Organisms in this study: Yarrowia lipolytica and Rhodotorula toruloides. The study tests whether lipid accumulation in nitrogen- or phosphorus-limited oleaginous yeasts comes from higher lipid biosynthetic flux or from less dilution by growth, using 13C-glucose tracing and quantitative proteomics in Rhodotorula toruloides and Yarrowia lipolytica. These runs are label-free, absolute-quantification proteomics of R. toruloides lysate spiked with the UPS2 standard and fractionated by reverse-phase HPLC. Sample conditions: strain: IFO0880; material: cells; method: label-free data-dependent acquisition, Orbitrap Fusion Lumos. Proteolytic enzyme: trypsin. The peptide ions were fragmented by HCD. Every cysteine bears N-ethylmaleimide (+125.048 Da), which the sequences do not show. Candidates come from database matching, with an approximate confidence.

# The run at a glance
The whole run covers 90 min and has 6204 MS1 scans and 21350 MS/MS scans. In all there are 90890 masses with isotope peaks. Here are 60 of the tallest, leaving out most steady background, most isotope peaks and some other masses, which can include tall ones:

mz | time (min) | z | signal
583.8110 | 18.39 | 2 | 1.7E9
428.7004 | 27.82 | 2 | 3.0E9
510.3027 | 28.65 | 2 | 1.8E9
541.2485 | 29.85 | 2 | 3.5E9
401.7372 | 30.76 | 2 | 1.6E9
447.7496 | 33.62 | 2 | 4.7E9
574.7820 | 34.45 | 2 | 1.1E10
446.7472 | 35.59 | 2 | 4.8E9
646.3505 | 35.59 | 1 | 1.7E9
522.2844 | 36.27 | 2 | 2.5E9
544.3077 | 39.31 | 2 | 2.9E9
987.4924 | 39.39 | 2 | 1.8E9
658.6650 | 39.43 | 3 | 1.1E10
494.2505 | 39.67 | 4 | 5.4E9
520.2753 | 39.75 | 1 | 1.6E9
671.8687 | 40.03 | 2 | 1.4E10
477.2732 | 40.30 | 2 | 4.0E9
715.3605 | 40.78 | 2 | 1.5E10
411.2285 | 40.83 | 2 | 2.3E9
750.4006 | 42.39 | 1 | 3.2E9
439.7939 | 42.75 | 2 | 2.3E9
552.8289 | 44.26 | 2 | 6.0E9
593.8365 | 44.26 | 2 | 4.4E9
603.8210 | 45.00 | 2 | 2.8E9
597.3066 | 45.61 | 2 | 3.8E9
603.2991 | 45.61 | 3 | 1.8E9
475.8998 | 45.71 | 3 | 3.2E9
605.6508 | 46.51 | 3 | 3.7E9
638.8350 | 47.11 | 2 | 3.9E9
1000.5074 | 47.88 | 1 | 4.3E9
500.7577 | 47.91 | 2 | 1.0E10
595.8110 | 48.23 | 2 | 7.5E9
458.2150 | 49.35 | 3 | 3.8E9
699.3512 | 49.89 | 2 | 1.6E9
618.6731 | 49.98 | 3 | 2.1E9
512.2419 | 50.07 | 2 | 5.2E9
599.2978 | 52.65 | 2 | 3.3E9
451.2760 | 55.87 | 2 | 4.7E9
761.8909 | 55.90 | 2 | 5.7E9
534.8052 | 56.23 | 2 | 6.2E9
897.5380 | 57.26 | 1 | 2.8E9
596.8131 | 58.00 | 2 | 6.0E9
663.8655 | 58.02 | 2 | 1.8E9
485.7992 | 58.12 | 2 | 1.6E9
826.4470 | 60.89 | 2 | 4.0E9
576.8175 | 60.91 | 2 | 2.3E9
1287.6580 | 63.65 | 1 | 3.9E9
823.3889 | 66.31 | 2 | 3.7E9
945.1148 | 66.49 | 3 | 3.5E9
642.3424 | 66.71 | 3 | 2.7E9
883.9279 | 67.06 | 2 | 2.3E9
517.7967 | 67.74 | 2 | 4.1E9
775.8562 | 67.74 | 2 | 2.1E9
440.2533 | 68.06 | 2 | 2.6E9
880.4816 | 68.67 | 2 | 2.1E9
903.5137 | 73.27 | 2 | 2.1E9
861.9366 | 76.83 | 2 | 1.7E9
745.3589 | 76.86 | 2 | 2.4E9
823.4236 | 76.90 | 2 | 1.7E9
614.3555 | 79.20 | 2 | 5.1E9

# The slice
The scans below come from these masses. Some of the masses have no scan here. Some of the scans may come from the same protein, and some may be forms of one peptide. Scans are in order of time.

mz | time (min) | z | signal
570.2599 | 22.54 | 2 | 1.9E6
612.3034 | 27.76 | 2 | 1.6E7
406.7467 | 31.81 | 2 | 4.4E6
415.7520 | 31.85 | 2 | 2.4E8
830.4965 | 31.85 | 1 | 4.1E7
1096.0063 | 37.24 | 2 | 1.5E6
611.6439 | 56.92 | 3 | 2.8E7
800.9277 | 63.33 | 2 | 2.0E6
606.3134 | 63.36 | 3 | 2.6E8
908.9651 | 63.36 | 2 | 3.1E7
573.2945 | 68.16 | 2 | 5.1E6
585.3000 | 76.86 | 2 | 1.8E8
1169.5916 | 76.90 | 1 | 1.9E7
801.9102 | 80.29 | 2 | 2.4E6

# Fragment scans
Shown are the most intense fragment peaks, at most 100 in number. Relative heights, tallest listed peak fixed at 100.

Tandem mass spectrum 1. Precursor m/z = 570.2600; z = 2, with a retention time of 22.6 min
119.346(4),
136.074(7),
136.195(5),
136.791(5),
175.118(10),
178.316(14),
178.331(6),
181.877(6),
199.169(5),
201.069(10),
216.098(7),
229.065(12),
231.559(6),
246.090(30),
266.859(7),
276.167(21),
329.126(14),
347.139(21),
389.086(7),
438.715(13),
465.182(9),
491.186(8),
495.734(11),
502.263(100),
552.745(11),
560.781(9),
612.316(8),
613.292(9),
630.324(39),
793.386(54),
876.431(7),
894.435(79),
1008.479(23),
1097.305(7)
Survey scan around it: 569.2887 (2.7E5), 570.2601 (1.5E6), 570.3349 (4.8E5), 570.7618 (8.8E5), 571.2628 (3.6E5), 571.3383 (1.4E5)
Assigned peaks: 175.118: y1+, 276.167: y2+, 502.263: y4+, 630.324: y5+, 793.386: y6+, 894.435: y7+, 1008.479: y8+, 246.090: b2+, 347.139: b3+, 612.316: y5-H2O+, 613.292: y5-NH3+, 876.431: y7-H2O+, 438.715: y7-H2O++, 495.734: y8-H2O++, 229.065: b2-NH3+, 329.126: b3-H2O+, 216.098: internal NT, 136.074: imm Y
Top candidate: MNTYQPETR [very high, 99%]

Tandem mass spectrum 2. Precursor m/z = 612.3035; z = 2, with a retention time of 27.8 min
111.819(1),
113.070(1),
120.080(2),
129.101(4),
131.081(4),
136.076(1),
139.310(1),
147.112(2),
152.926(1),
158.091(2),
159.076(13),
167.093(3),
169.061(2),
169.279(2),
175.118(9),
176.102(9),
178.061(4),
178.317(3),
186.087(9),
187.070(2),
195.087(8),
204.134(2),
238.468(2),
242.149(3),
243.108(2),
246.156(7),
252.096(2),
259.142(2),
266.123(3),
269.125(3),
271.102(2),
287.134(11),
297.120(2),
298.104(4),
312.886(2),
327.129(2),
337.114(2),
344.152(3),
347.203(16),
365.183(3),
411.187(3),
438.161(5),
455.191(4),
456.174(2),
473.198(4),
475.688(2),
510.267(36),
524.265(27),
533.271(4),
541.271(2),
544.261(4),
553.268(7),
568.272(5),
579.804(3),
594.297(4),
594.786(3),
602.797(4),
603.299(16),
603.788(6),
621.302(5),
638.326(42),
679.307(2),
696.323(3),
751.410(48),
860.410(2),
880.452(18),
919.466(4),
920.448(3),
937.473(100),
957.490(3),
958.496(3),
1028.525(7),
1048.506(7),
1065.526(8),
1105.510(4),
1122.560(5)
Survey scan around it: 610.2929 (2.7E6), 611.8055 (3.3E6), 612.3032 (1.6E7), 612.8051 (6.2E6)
Assigned peaks: 175.118: y1+, 246.156: y2+, 347.203: y3+, 510.267: y4+, 638.326: y5+, 751.410: y6+, 880.452: y7+, 937.473: y8+, 1065.526: y9+, 533.271: y9++, 1122.560: y10+, 159.076: b2+, 287.134: b3+, 344.152: b4+, 473.198: b5+, 158.091: y1-NH3+, 621.302: y5-NH3+, 919.466: y8-H2O+, 920.448: y8-NH3+, 1048.506: y9-NH3+, 524.265: y9-H2O++, 553.268: y10-NH3++, 269.125: b3-H2O+, 327.129: b4-NH3+, 455.191: b5-H2O+, 456.174: b5-NH3+, 568.272: b6-H2O+, 696.323: b7-H2O+, 131.081: a2+, 259.142: a3+, 603.299: precursor-H2O++, 603.788: precursor-NH3++, 169.061: internal GE-H2O, 186.087: internal GQ, 187.070: internal GE, 242.149: internal LQ, 243.108: internal GQG, 136.076: imm Y
Top candidate: TGQGELQYTAR [very high, 99%]

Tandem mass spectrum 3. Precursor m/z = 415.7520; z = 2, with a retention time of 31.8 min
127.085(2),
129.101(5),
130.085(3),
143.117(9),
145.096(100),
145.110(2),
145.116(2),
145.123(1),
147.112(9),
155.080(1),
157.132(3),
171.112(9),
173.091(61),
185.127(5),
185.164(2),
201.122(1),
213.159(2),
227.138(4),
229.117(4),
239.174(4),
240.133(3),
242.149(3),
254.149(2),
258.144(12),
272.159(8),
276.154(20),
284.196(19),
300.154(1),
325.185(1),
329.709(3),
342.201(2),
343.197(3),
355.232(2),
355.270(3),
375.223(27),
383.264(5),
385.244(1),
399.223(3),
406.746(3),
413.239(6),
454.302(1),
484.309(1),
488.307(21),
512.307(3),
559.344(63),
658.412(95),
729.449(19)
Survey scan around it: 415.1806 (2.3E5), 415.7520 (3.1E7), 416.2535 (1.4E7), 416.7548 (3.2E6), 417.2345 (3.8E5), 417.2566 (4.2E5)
Assigned peaks: 147.112: y1+, 276.154: y2+, 375.223: y3+, 488.307: y4+, 559.344: y5+, 658.412: y6+, 329.709: y6++, 729.449: y7+, 173.091: b2+, 272.159: b3+, 343.197: b4+, 129.101: y1-H2O+, 130.085: y1-NH3+, 258.144: y2-H2O+, 155.080: b2-H2O+, 254.149: b3-H2O+, 325.185: b4-H2O+, 145.096: a2+, 406.746: precursor-H2O++, 143.117: internal AV-CO, 157.132: internal AI-CO, 171.112: internal AV, 185.127: internal AI, 185.164: internal IV-CO, 201.122: internal VE-CO, 213.159: internal IV, 229.117: internal VE, 242.149: internal AVA, 284.196: internal VAI, 342.201: internal IVE, 355.232: internal AVAI, 383.264: internal VAIV, 413.239: internal AIVE
Top candidate: TAVAIVEK [very high, 99%]

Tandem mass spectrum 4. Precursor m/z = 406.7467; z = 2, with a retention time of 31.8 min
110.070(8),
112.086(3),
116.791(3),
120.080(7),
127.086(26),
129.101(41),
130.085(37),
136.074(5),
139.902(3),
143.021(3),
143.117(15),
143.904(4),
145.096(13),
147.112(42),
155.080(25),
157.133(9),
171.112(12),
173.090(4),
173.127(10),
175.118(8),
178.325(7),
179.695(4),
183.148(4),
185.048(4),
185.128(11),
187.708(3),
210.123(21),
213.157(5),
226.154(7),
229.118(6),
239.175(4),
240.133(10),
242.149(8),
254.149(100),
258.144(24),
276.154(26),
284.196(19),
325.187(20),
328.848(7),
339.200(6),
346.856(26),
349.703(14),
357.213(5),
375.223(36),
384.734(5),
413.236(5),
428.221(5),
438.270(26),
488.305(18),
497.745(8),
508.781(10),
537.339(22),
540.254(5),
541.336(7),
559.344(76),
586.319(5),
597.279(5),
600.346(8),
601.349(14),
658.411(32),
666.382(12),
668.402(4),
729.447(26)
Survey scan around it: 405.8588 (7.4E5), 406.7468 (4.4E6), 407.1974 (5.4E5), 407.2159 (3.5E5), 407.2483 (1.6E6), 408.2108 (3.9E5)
Against scan 3, this peptide measures about 18.01 Da lighter. Shared peaks include scan 3's y1+, y2+, y3+, y4+, y5+, y6+ and y7+. Moved by the same mass: that scan's b2+ to 155.080, b3+ to 254.149, b4+ to 325.187.
Assigned peaks: 147.112: y1+, 276.154: y2+, 375.223: y3+, 488.305: y4+, 559.344: y5+, 658.411: y6+, 729.447: y7+, 155.080: b2+, 254.149: b3+, 325.187: b4+, 438.270: b5+, 537.339: b6+, 666.382: b7+, 129.101: y1-H2O+, 130.085: y1-NH3+, 258.144: y2-H2O+, 357.213: y3-H2O+, 541.336: y5-H2O+, 127.086: a2+, 226.154: a3+, 143.117: internal AV-CO, 157.133: internal AI-CO, 171.112: internal AV, 185.128: internal AI, 213.157: internal IV, 229.118: internal VE, 242.149: internal AVA, 284.196: internal VAI, 413.236: internal AIVE
Top candidate: T[-18.0106]AVAIVEK [high, 90%]

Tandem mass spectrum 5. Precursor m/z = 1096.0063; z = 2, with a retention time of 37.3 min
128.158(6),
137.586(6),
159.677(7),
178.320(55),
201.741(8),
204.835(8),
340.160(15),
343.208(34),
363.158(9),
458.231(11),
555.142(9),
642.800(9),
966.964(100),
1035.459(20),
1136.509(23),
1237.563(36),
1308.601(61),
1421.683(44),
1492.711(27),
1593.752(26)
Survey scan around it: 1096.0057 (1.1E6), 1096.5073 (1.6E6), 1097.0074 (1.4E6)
Assigned peaks: 343.208: y3+, 458.231: y4+, 1035.459: y10+, 1136.509: y11+, 1237.563: y12+, 1308.601: y13+, 1421.683: y14+, 1492.711: y15+, 1593.752: y16+, 966.964: y20++, 340.160: internal PGNA
Top candidate: EEPGNATALATTSTTSSNDPAR [high, 90%]

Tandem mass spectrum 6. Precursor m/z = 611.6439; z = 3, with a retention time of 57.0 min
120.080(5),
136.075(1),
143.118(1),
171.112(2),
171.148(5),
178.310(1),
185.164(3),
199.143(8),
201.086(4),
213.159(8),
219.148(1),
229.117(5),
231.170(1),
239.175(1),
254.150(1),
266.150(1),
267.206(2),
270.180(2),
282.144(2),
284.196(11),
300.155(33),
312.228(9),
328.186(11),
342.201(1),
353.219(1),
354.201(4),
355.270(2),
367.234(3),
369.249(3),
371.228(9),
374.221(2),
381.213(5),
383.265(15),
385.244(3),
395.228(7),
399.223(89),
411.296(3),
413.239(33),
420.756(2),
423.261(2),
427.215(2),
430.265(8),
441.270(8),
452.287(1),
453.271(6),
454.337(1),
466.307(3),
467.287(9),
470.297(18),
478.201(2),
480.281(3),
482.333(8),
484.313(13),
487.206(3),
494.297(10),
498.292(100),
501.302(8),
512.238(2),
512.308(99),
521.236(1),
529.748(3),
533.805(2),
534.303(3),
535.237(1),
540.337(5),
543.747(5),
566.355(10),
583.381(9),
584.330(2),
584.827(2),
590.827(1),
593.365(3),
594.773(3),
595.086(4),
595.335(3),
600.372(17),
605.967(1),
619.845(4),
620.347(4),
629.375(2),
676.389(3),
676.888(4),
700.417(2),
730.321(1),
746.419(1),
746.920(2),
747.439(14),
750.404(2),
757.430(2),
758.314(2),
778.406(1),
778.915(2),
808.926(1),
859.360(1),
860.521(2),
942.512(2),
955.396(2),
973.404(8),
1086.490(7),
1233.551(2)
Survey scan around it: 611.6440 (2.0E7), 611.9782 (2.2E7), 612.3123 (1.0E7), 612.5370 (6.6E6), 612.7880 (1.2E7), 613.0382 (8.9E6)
Assigned peaks: 430.265: y4+, 501.302: y5+, 600.372: y6+, 747.439: y7+, 374.221: y7++, 860.521: y8+, 808.926: y15++, 758.314: b7+, 859.360: b8+, 973.404: b9+, 487.206: b9++, 1086.490: b10+, 543.747: b10++, 1233.551: b11+, 413.239: y4-NH3+, 955.396: b9-H2O+, 478.201: b9-H2O++, 535.237: b10-NH3++, 730.321: a7+, 605.967: precursor-NH3+++, 120.080: imm F
Top candidate: SETM[+15.9949]HGVTNLFVAPSVK [very high, 99%]
Probably mixed in: RPVIYAGQGM[+15.9949]LATPEGPELLRR, charge 4, m/z 610.83; its peaks: 629.375: b5+, 700.417: b6+, 757.430: b7+, 942.512: b9+

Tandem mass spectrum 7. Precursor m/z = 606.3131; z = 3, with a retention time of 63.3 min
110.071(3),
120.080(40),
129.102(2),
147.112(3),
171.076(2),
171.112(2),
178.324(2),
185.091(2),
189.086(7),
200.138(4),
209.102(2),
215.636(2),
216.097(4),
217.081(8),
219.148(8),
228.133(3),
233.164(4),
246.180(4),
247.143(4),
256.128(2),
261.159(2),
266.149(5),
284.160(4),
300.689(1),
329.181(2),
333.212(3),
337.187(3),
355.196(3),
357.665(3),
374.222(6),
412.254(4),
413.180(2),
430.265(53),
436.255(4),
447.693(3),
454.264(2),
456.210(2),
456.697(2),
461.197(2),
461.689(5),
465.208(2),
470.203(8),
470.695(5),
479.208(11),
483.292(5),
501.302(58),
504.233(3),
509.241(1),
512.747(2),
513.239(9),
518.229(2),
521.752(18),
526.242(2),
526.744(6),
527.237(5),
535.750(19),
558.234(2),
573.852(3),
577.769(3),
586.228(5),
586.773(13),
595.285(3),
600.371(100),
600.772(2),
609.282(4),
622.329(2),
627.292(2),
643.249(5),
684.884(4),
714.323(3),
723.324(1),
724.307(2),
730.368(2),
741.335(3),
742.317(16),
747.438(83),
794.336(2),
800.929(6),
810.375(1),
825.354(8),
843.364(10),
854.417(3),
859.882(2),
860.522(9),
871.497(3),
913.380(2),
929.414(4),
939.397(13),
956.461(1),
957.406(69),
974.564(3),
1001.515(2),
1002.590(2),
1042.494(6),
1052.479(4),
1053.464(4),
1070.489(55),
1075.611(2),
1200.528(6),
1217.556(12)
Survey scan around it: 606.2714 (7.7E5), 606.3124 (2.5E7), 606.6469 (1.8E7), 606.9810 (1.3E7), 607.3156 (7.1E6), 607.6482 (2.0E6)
Compared with scan 6, this peptide measures about 15.99 Da lighter. The peaks in common include scan 6's y4+, y5+, y6+, y7+, y7++ and y8+. Moved by the same mass, divided by the ion's charge: scan 6's b7+ to 742.317, b8+ to 843.364, b9+ to 957.406, b9++ to 479.208, b10+ to 1070.489.
Assigned peaks: 147.112: y1+, 246.180: y2+, 333.212: y3+, 430.265: y4+, 215.636: y4++, 501.302: y5+, 600.371: y6+, 300.689: y6++, 747.438: y7+, 374.222: y7++, 860.522: y8+, 974.564: y9+, 1075.611: y10+, 684.884: y13++, 800.929: y15++, 217.081: b2+, 586.228: b5+, 643.249: b6+, 742.317: b7+, 843.364: b8+, 957.406: b9+, 479.208: b9++, 1070.489: b10+, 535.750: b10++, 1217.556: b11+, 609.282: b11++, 129.102: y1-H2O+, 412.254: y4-H2O+, 483.292: y5-H2O+, 724.307: b7-H2O+, 825.354: b8-H2O+, 413.180: b8-H2O++, 939.397: b9-H2O+, 470.203: b9-H2O++, 470.695: b9-NH3++, 1052.479: b10-H2O+, 1053.464: b10-NH3+, 526.744: b10-H2O++, 527.237: b10-NH3++, 1200.528: b11-NH3+, 600.772: b11-NH3++, 189.086: a2+, 558.234: a5+, 714.323: a7+, 929.414: a9+, 1042.494: a10+, 171.112: internal VA, 185.091: internal PS, 200.138: internal NL-CO, 216.097: internal TN, 219.148: internal FV-CO, 228.133: internal NL, 233.164: internal LF-CO, 247.143: internal FV, 256.128: internal APS, 261.159: internal LF, 266.149: internal PSV-H2O, 284.160: internal PSV, 329.181: internal TNL, 355.196: internal VAPS, 110.071: imm H, 120.080: imm F
Top candidate: SETMHGVTNLFVAPSVK [very high, 99%]

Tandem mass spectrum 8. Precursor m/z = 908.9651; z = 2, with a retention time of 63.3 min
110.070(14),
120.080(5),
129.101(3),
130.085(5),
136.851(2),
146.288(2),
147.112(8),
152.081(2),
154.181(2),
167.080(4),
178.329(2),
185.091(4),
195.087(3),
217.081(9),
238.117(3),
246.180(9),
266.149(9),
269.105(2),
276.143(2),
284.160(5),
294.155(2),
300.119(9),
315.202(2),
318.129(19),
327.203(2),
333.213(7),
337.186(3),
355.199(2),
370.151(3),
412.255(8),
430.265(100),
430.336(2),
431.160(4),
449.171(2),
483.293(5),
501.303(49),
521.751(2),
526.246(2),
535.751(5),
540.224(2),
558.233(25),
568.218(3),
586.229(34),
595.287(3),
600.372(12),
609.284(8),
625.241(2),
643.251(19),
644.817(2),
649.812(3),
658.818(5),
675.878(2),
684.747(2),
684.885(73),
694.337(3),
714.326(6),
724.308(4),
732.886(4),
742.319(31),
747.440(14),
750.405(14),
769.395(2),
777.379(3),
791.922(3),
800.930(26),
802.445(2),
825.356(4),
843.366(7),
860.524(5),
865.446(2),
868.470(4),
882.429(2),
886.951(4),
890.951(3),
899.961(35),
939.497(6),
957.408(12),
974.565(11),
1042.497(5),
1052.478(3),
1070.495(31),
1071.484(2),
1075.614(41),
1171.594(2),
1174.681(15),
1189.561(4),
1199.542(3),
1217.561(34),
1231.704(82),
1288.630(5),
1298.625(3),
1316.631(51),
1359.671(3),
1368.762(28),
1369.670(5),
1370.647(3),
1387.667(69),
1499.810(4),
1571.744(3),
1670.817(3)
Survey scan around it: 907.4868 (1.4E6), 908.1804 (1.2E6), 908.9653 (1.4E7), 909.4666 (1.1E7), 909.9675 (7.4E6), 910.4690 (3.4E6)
Same neutral mass as scan 7, at another charge and at about the same time. Recurring here: that scan's y5+, y6+, y7+, y8+, y9+, y10+, y13++ and y15++.
Assigned peaks: 147.112: y1+, 246.180: y2+, 333.213: y3+, 430.265: y4+, 501.303: y5+, 600.372: y6+, 747.440: y7+, 860.524: y8+, 974.565: y9+, 1075.614: y10+, 1174.681: y11+, 1231.704: y12+, 1368.762: y13+, 684.885: y13++, 1499.810: y14+, 750.405: y14++, 800.930: y15++, 865.446: y16++, 217.081: b2+, 318.129: b3+, 449.171: b4+, 586.229: b5+, 643.251: b6+, 742.319: b7+, 843.366: b8+, 957.408: b9+, 1070.495: b10+, 535.751: b10++, 1217.561: b11+, 609.284: b11++, 1316.631: b12+, 658.818: b12++, 1387.667: b13+, 694.337: b13++, 1571.744: b15+, 1670.817: b16+, 129.101: y1-H2O+, 130.085: y1-NH3+, 315.202: y3-H2O+, 412.255: y4-H2O+, 483.293: y5-H2O+, 675.878: y13-H2O++, 791.922: y15-H2O++, 300.119: b3-H2O+, 431.160: b4-H2O+, 568.218: b5-H2O+, 625.241: b6-H2O+, 724.308: b7-H2O+, 825.356: b8-H2O+, 1052.478: b10-H2O+, 1199.542: b11-H2O+, 1298.625: b12-H2O+, 649.812: b12-H2O++, 1370.647: b13-NH3+, 777.379: b15-H2O++, 558.233: a5+, 714.326: a7+, 1042.497: a10+, 1189.561: a11+, 1288.630: a12+, 1359.671: a13+, 899.961: precursor-H2O++, 167.080: internal PS-H2O, 185.091: internal PS, 195.087: internal HG, 266.149: internal PSV-H2O, 269.105: internal MH, 284.160: internal PSV, 294.155: internal HGV, 355.199: internal VAPS, 110.070: imm H, 120.080: imm F
Top candidate: SETMHGVTNLFVAPSVK [very high, 99%]

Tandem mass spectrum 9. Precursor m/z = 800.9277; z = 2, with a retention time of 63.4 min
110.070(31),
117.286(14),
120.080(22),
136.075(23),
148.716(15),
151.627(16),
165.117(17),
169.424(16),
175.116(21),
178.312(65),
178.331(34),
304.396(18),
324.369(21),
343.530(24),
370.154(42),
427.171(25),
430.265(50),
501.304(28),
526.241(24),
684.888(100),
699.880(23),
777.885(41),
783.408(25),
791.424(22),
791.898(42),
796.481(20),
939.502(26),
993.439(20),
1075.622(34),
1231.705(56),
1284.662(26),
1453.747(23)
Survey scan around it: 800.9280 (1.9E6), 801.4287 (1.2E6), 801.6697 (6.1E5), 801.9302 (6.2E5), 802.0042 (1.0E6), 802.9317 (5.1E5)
Relative to scan 8, the neutral mass is about 216.07 Da lighter. The two peak together, so the shorter may have broken off the longer in the ion source. The peaks in common include scan 8's y4+, y5+, y10+, y12+ and y13++. Shifted by that mass: that scan's b5+ to 370.154 (b3+ here), b6+ to 427.171 (b4+ here), b7+ to 526.241 (b5+ here).
Assigned peaks: 430.265: y4+, 501.304: y5+, 1075.622: y10+, 1231.705: y12+, 684.888: y13++, 370.154: b3+, 427.171: b4+, 526.241: b5+, 110.070: imm H, 120.080: imm F
Top candidate: TMHGVTNLFVAPSVK [high, 90%]

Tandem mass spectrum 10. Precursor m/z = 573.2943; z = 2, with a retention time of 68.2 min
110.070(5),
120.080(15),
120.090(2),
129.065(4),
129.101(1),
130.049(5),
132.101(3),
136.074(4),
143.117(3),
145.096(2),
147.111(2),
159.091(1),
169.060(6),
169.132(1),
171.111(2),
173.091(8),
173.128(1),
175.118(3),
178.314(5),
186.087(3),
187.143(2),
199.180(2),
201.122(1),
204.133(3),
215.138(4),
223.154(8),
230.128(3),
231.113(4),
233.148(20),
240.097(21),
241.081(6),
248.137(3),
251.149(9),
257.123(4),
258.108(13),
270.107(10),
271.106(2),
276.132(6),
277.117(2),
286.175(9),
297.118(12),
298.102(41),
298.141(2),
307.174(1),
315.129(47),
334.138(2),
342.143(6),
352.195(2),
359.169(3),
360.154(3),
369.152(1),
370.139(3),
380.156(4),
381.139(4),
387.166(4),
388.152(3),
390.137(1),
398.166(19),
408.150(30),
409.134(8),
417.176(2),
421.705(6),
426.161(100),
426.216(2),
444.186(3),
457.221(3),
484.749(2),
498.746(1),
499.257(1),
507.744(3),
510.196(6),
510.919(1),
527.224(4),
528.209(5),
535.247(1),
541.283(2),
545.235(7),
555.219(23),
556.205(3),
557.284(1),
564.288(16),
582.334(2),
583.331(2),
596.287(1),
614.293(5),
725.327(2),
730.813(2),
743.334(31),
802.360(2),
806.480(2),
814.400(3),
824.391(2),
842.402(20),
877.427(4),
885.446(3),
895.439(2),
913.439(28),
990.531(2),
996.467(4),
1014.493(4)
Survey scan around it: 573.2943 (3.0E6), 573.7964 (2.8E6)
Assigned peaks: 132.101: y1+, 233.148: y2+, 895.439: y8+, 251.149: b2+, 352.195: b3+, 499.257: b4+, 614.293: b5+, 743.334: b6+, 842.402: b7+, 421.705: b7++, 913.439: b8+, 457.221: b8++, 1014.493: b9+, 507.744: b9++, 215.138: y2-H2O+, 286.175: y3-H2O+, 877.427: y8-H2O+, 596.287: b5-H2O+, 725.327: b6-H2O+, 824.391: b7-H2O+, 996.467: b9-H2O+, 498.746: b9-H2O++, 223.154: a2+, 814.400: a7+, 885.446: a8+, 564.288: precursor-H2O++, 110.070: imm H, 120.080: imm F
Top candidate: HITFDEVATL [very high, 99%]

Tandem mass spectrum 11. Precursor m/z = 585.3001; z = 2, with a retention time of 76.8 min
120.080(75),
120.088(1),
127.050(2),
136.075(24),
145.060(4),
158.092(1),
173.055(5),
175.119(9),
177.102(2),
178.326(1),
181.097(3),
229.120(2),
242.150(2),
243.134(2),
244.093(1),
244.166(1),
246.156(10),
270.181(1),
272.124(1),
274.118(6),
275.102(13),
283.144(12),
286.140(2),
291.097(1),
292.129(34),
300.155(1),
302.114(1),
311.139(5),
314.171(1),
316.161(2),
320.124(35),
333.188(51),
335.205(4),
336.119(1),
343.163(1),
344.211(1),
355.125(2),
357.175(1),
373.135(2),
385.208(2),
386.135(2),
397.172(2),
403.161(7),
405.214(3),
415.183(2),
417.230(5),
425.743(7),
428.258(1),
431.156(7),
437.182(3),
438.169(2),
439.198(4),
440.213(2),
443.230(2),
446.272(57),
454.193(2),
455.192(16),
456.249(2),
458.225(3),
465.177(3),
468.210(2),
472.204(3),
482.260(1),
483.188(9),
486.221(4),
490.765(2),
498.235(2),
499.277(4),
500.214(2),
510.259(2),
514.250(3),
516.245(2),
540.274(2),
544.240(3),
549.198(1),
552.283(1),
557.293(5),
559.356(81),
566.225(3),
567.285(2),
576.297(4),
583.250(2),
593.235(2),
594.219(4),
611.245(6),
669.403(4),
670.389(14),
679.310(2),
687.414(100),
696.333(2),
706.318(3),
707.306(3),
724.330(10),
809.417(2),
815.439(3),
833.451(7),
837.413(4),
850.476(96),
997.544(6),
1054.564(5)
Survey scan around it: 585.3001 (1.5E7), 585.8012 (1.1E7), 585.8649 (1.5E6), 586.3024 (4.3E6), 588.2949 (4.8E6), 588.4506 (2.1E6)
Assigned peaks: 175.119: y1+, 246.156: y2+, 333.188: y3+, 446.272: y4+, 559.356: y5+, 687.414: y6+, 344.211: y6++, 850.476: y7+, 425.743: y7++, 997.544: y8+, 499.277: y8++, 1054.564: y9+, 173.055: b2+, 320.124: b3+, 483.188: b4+, 611.245: b5+, 724.330: b6+, 837.413: b7+, 158.092: y1-NH3+, 316.161: y3-NH3+, 428.258: y4-H2O+, 669.403: y6-H2O+, 670.389: y6-NH3+, 335.205: y6-H2O++, 833.451: y7-NH3+, 417.230: y7-NH3++, 490.765: y8-NH3++, 302.114: b3-H2O+, 465.177: b4-H2O+, 593.235: b5-H2O+, 594.219: b5-NH3+, 706.318: b6-H2O+, 707.306: b6-NH3+, 145.060: a2+, 292.129: a3+, 455.192: a4+, 583.250: a5+, 696.333: a6+, 809.417: a7+, 576.297: precursor-H2O++, 242.150: internal QL, 283.144: internal FY-CO, 311.139: internal FY, 405.214: internal YQL, 439.198: internal FYQ, 552.283: internal FYQL, 120.080: imm F, 136.075: imm Y
Top candidate: N[+0.9840]GFYQLLSAR [very high, 99%]

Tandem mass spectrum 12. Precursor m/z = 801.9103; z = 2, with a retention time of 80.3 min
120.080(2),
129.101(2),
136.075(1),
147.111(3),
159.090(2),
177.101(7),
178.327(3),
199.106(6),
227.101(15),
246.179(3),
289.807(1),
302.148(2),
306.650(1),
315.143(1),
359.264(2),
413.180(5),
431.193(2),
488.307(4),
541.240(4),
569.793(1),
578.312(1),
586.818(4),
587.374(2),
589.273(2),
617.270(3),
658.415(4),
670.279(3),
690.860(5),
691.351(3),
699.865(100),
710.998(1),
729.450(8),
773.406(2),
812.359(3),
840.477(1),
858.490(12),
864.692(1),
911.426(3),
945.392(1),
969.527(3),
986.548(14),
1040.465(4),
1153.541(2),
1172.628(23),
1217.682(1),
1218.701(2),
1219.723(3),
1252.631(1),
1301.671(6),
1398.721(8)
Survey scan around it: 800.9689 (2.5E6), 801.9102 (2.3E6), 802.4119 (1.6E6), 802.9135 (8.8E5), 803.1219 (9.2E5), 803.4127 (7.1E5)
Assigned peaks: 147.111: y1+, 246.179: y2+, 359.264: y3+, 488.307: y4+, 587.374: y5+, 658.415: y6+, 729.450: y7+, 858.490: y8+, 986.548: y9+, 1172.628: y10+, 586.818: y10++, 1301.671: y11+, 1398.721: y12+, 699.865: y12++, 773.406: y13++, 302.148: b3+, 431.193: b4+, 617.270: b5+, 129.101: y1-H2O+, 840.477: y8-H2O+, 969.527: y9-NH3+, 690.860: y12-H2O++, 691.351: y12-NH3++, 413.180: b4-H2O+, 177.101: a2+, 589.273: a5+, 199.106: internal PE-CO, 227.101: internal PE, 315.143: internal WQ, 541.240: internal PEWQ, 670.279: internal PEWQE, 120.080: imm F, 159.090: imm W
Top candidate: GFPEWQEAAVEIVK [very high, 99%]

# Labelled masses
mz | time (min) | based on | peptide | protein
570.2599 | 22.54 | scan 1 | MNTYQPETR | leucine--tRNA ligase (A0A0K3CMW6)
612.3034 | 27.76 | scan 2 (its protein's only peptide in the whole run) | TGQGELQYTAR | Proteophosphoglycan ppg4 (A0A511KG45) (rests on one peptide)
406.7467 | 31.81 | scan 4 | T[-18.0106]AVAIVEK | leucine--tRNA ligase (A0A0K3CMW6)
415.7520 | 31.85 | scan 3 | TAVAIVEK | leucine--tRNA ligase (A0A0K3CMW6)
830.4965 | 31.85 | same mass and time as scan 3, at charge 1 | TAVAIVEK | leucine--tRNA ligase (A0A0K3CMW6)
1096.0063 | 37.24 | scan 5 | EEPGNATALATTSTTSSNDPAR | leucine--tRNA ligase (A0A0K3CMW6)
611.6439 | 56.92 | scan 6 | SETM[+15.9949]HGVTNLFVAPSVK | leucine--tRNA ligase (A0A0K3CMW6)
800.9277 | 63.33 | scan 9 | TMHGVTNLFVAPSVK | leucine--tRNA ligase (A0A0K3CMW6)
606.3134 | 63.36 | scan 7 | SETMHGVTNLFVAPSVK | leucine--tRNA ligase (A0A0K3CMW6)
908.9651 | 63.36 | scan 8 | SETMHGVTNLFVAPSVK | leucine--tRNA ligase (A0A0K3CMW6)
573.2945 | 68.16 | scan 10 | HITFDEVATL | leucine--tRNA ligase (A0A0K3CMW6)
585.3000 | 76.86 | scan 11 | N[+0.9840]GFYQLLSAR | leucine--tRNA ligase (A0A0K3CMW6)
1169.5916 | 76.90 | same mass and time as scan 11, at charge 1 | N[+0.9840]GFYQLLSAR | leucine--tRNA ligase (A0A0K3CMW6)
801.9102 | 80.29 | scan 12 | GFPEWQEAAVEIVK | leucine--tRNA ligase (A0A0K3CMW6)

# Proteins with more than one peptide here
- Scans 1, 3, 4, 5, 6, 7, 8, 9, 10, 11 and 12: 8 peptides of leucine--tRNA ligase (FGENESH: predicted gene_12.68, A0A0K3CMW6). These scans cover residues 162-183, 341-357, 488-495, 597-605, 869-878, 994-1007 and 1058-1067 of its 1120 residues.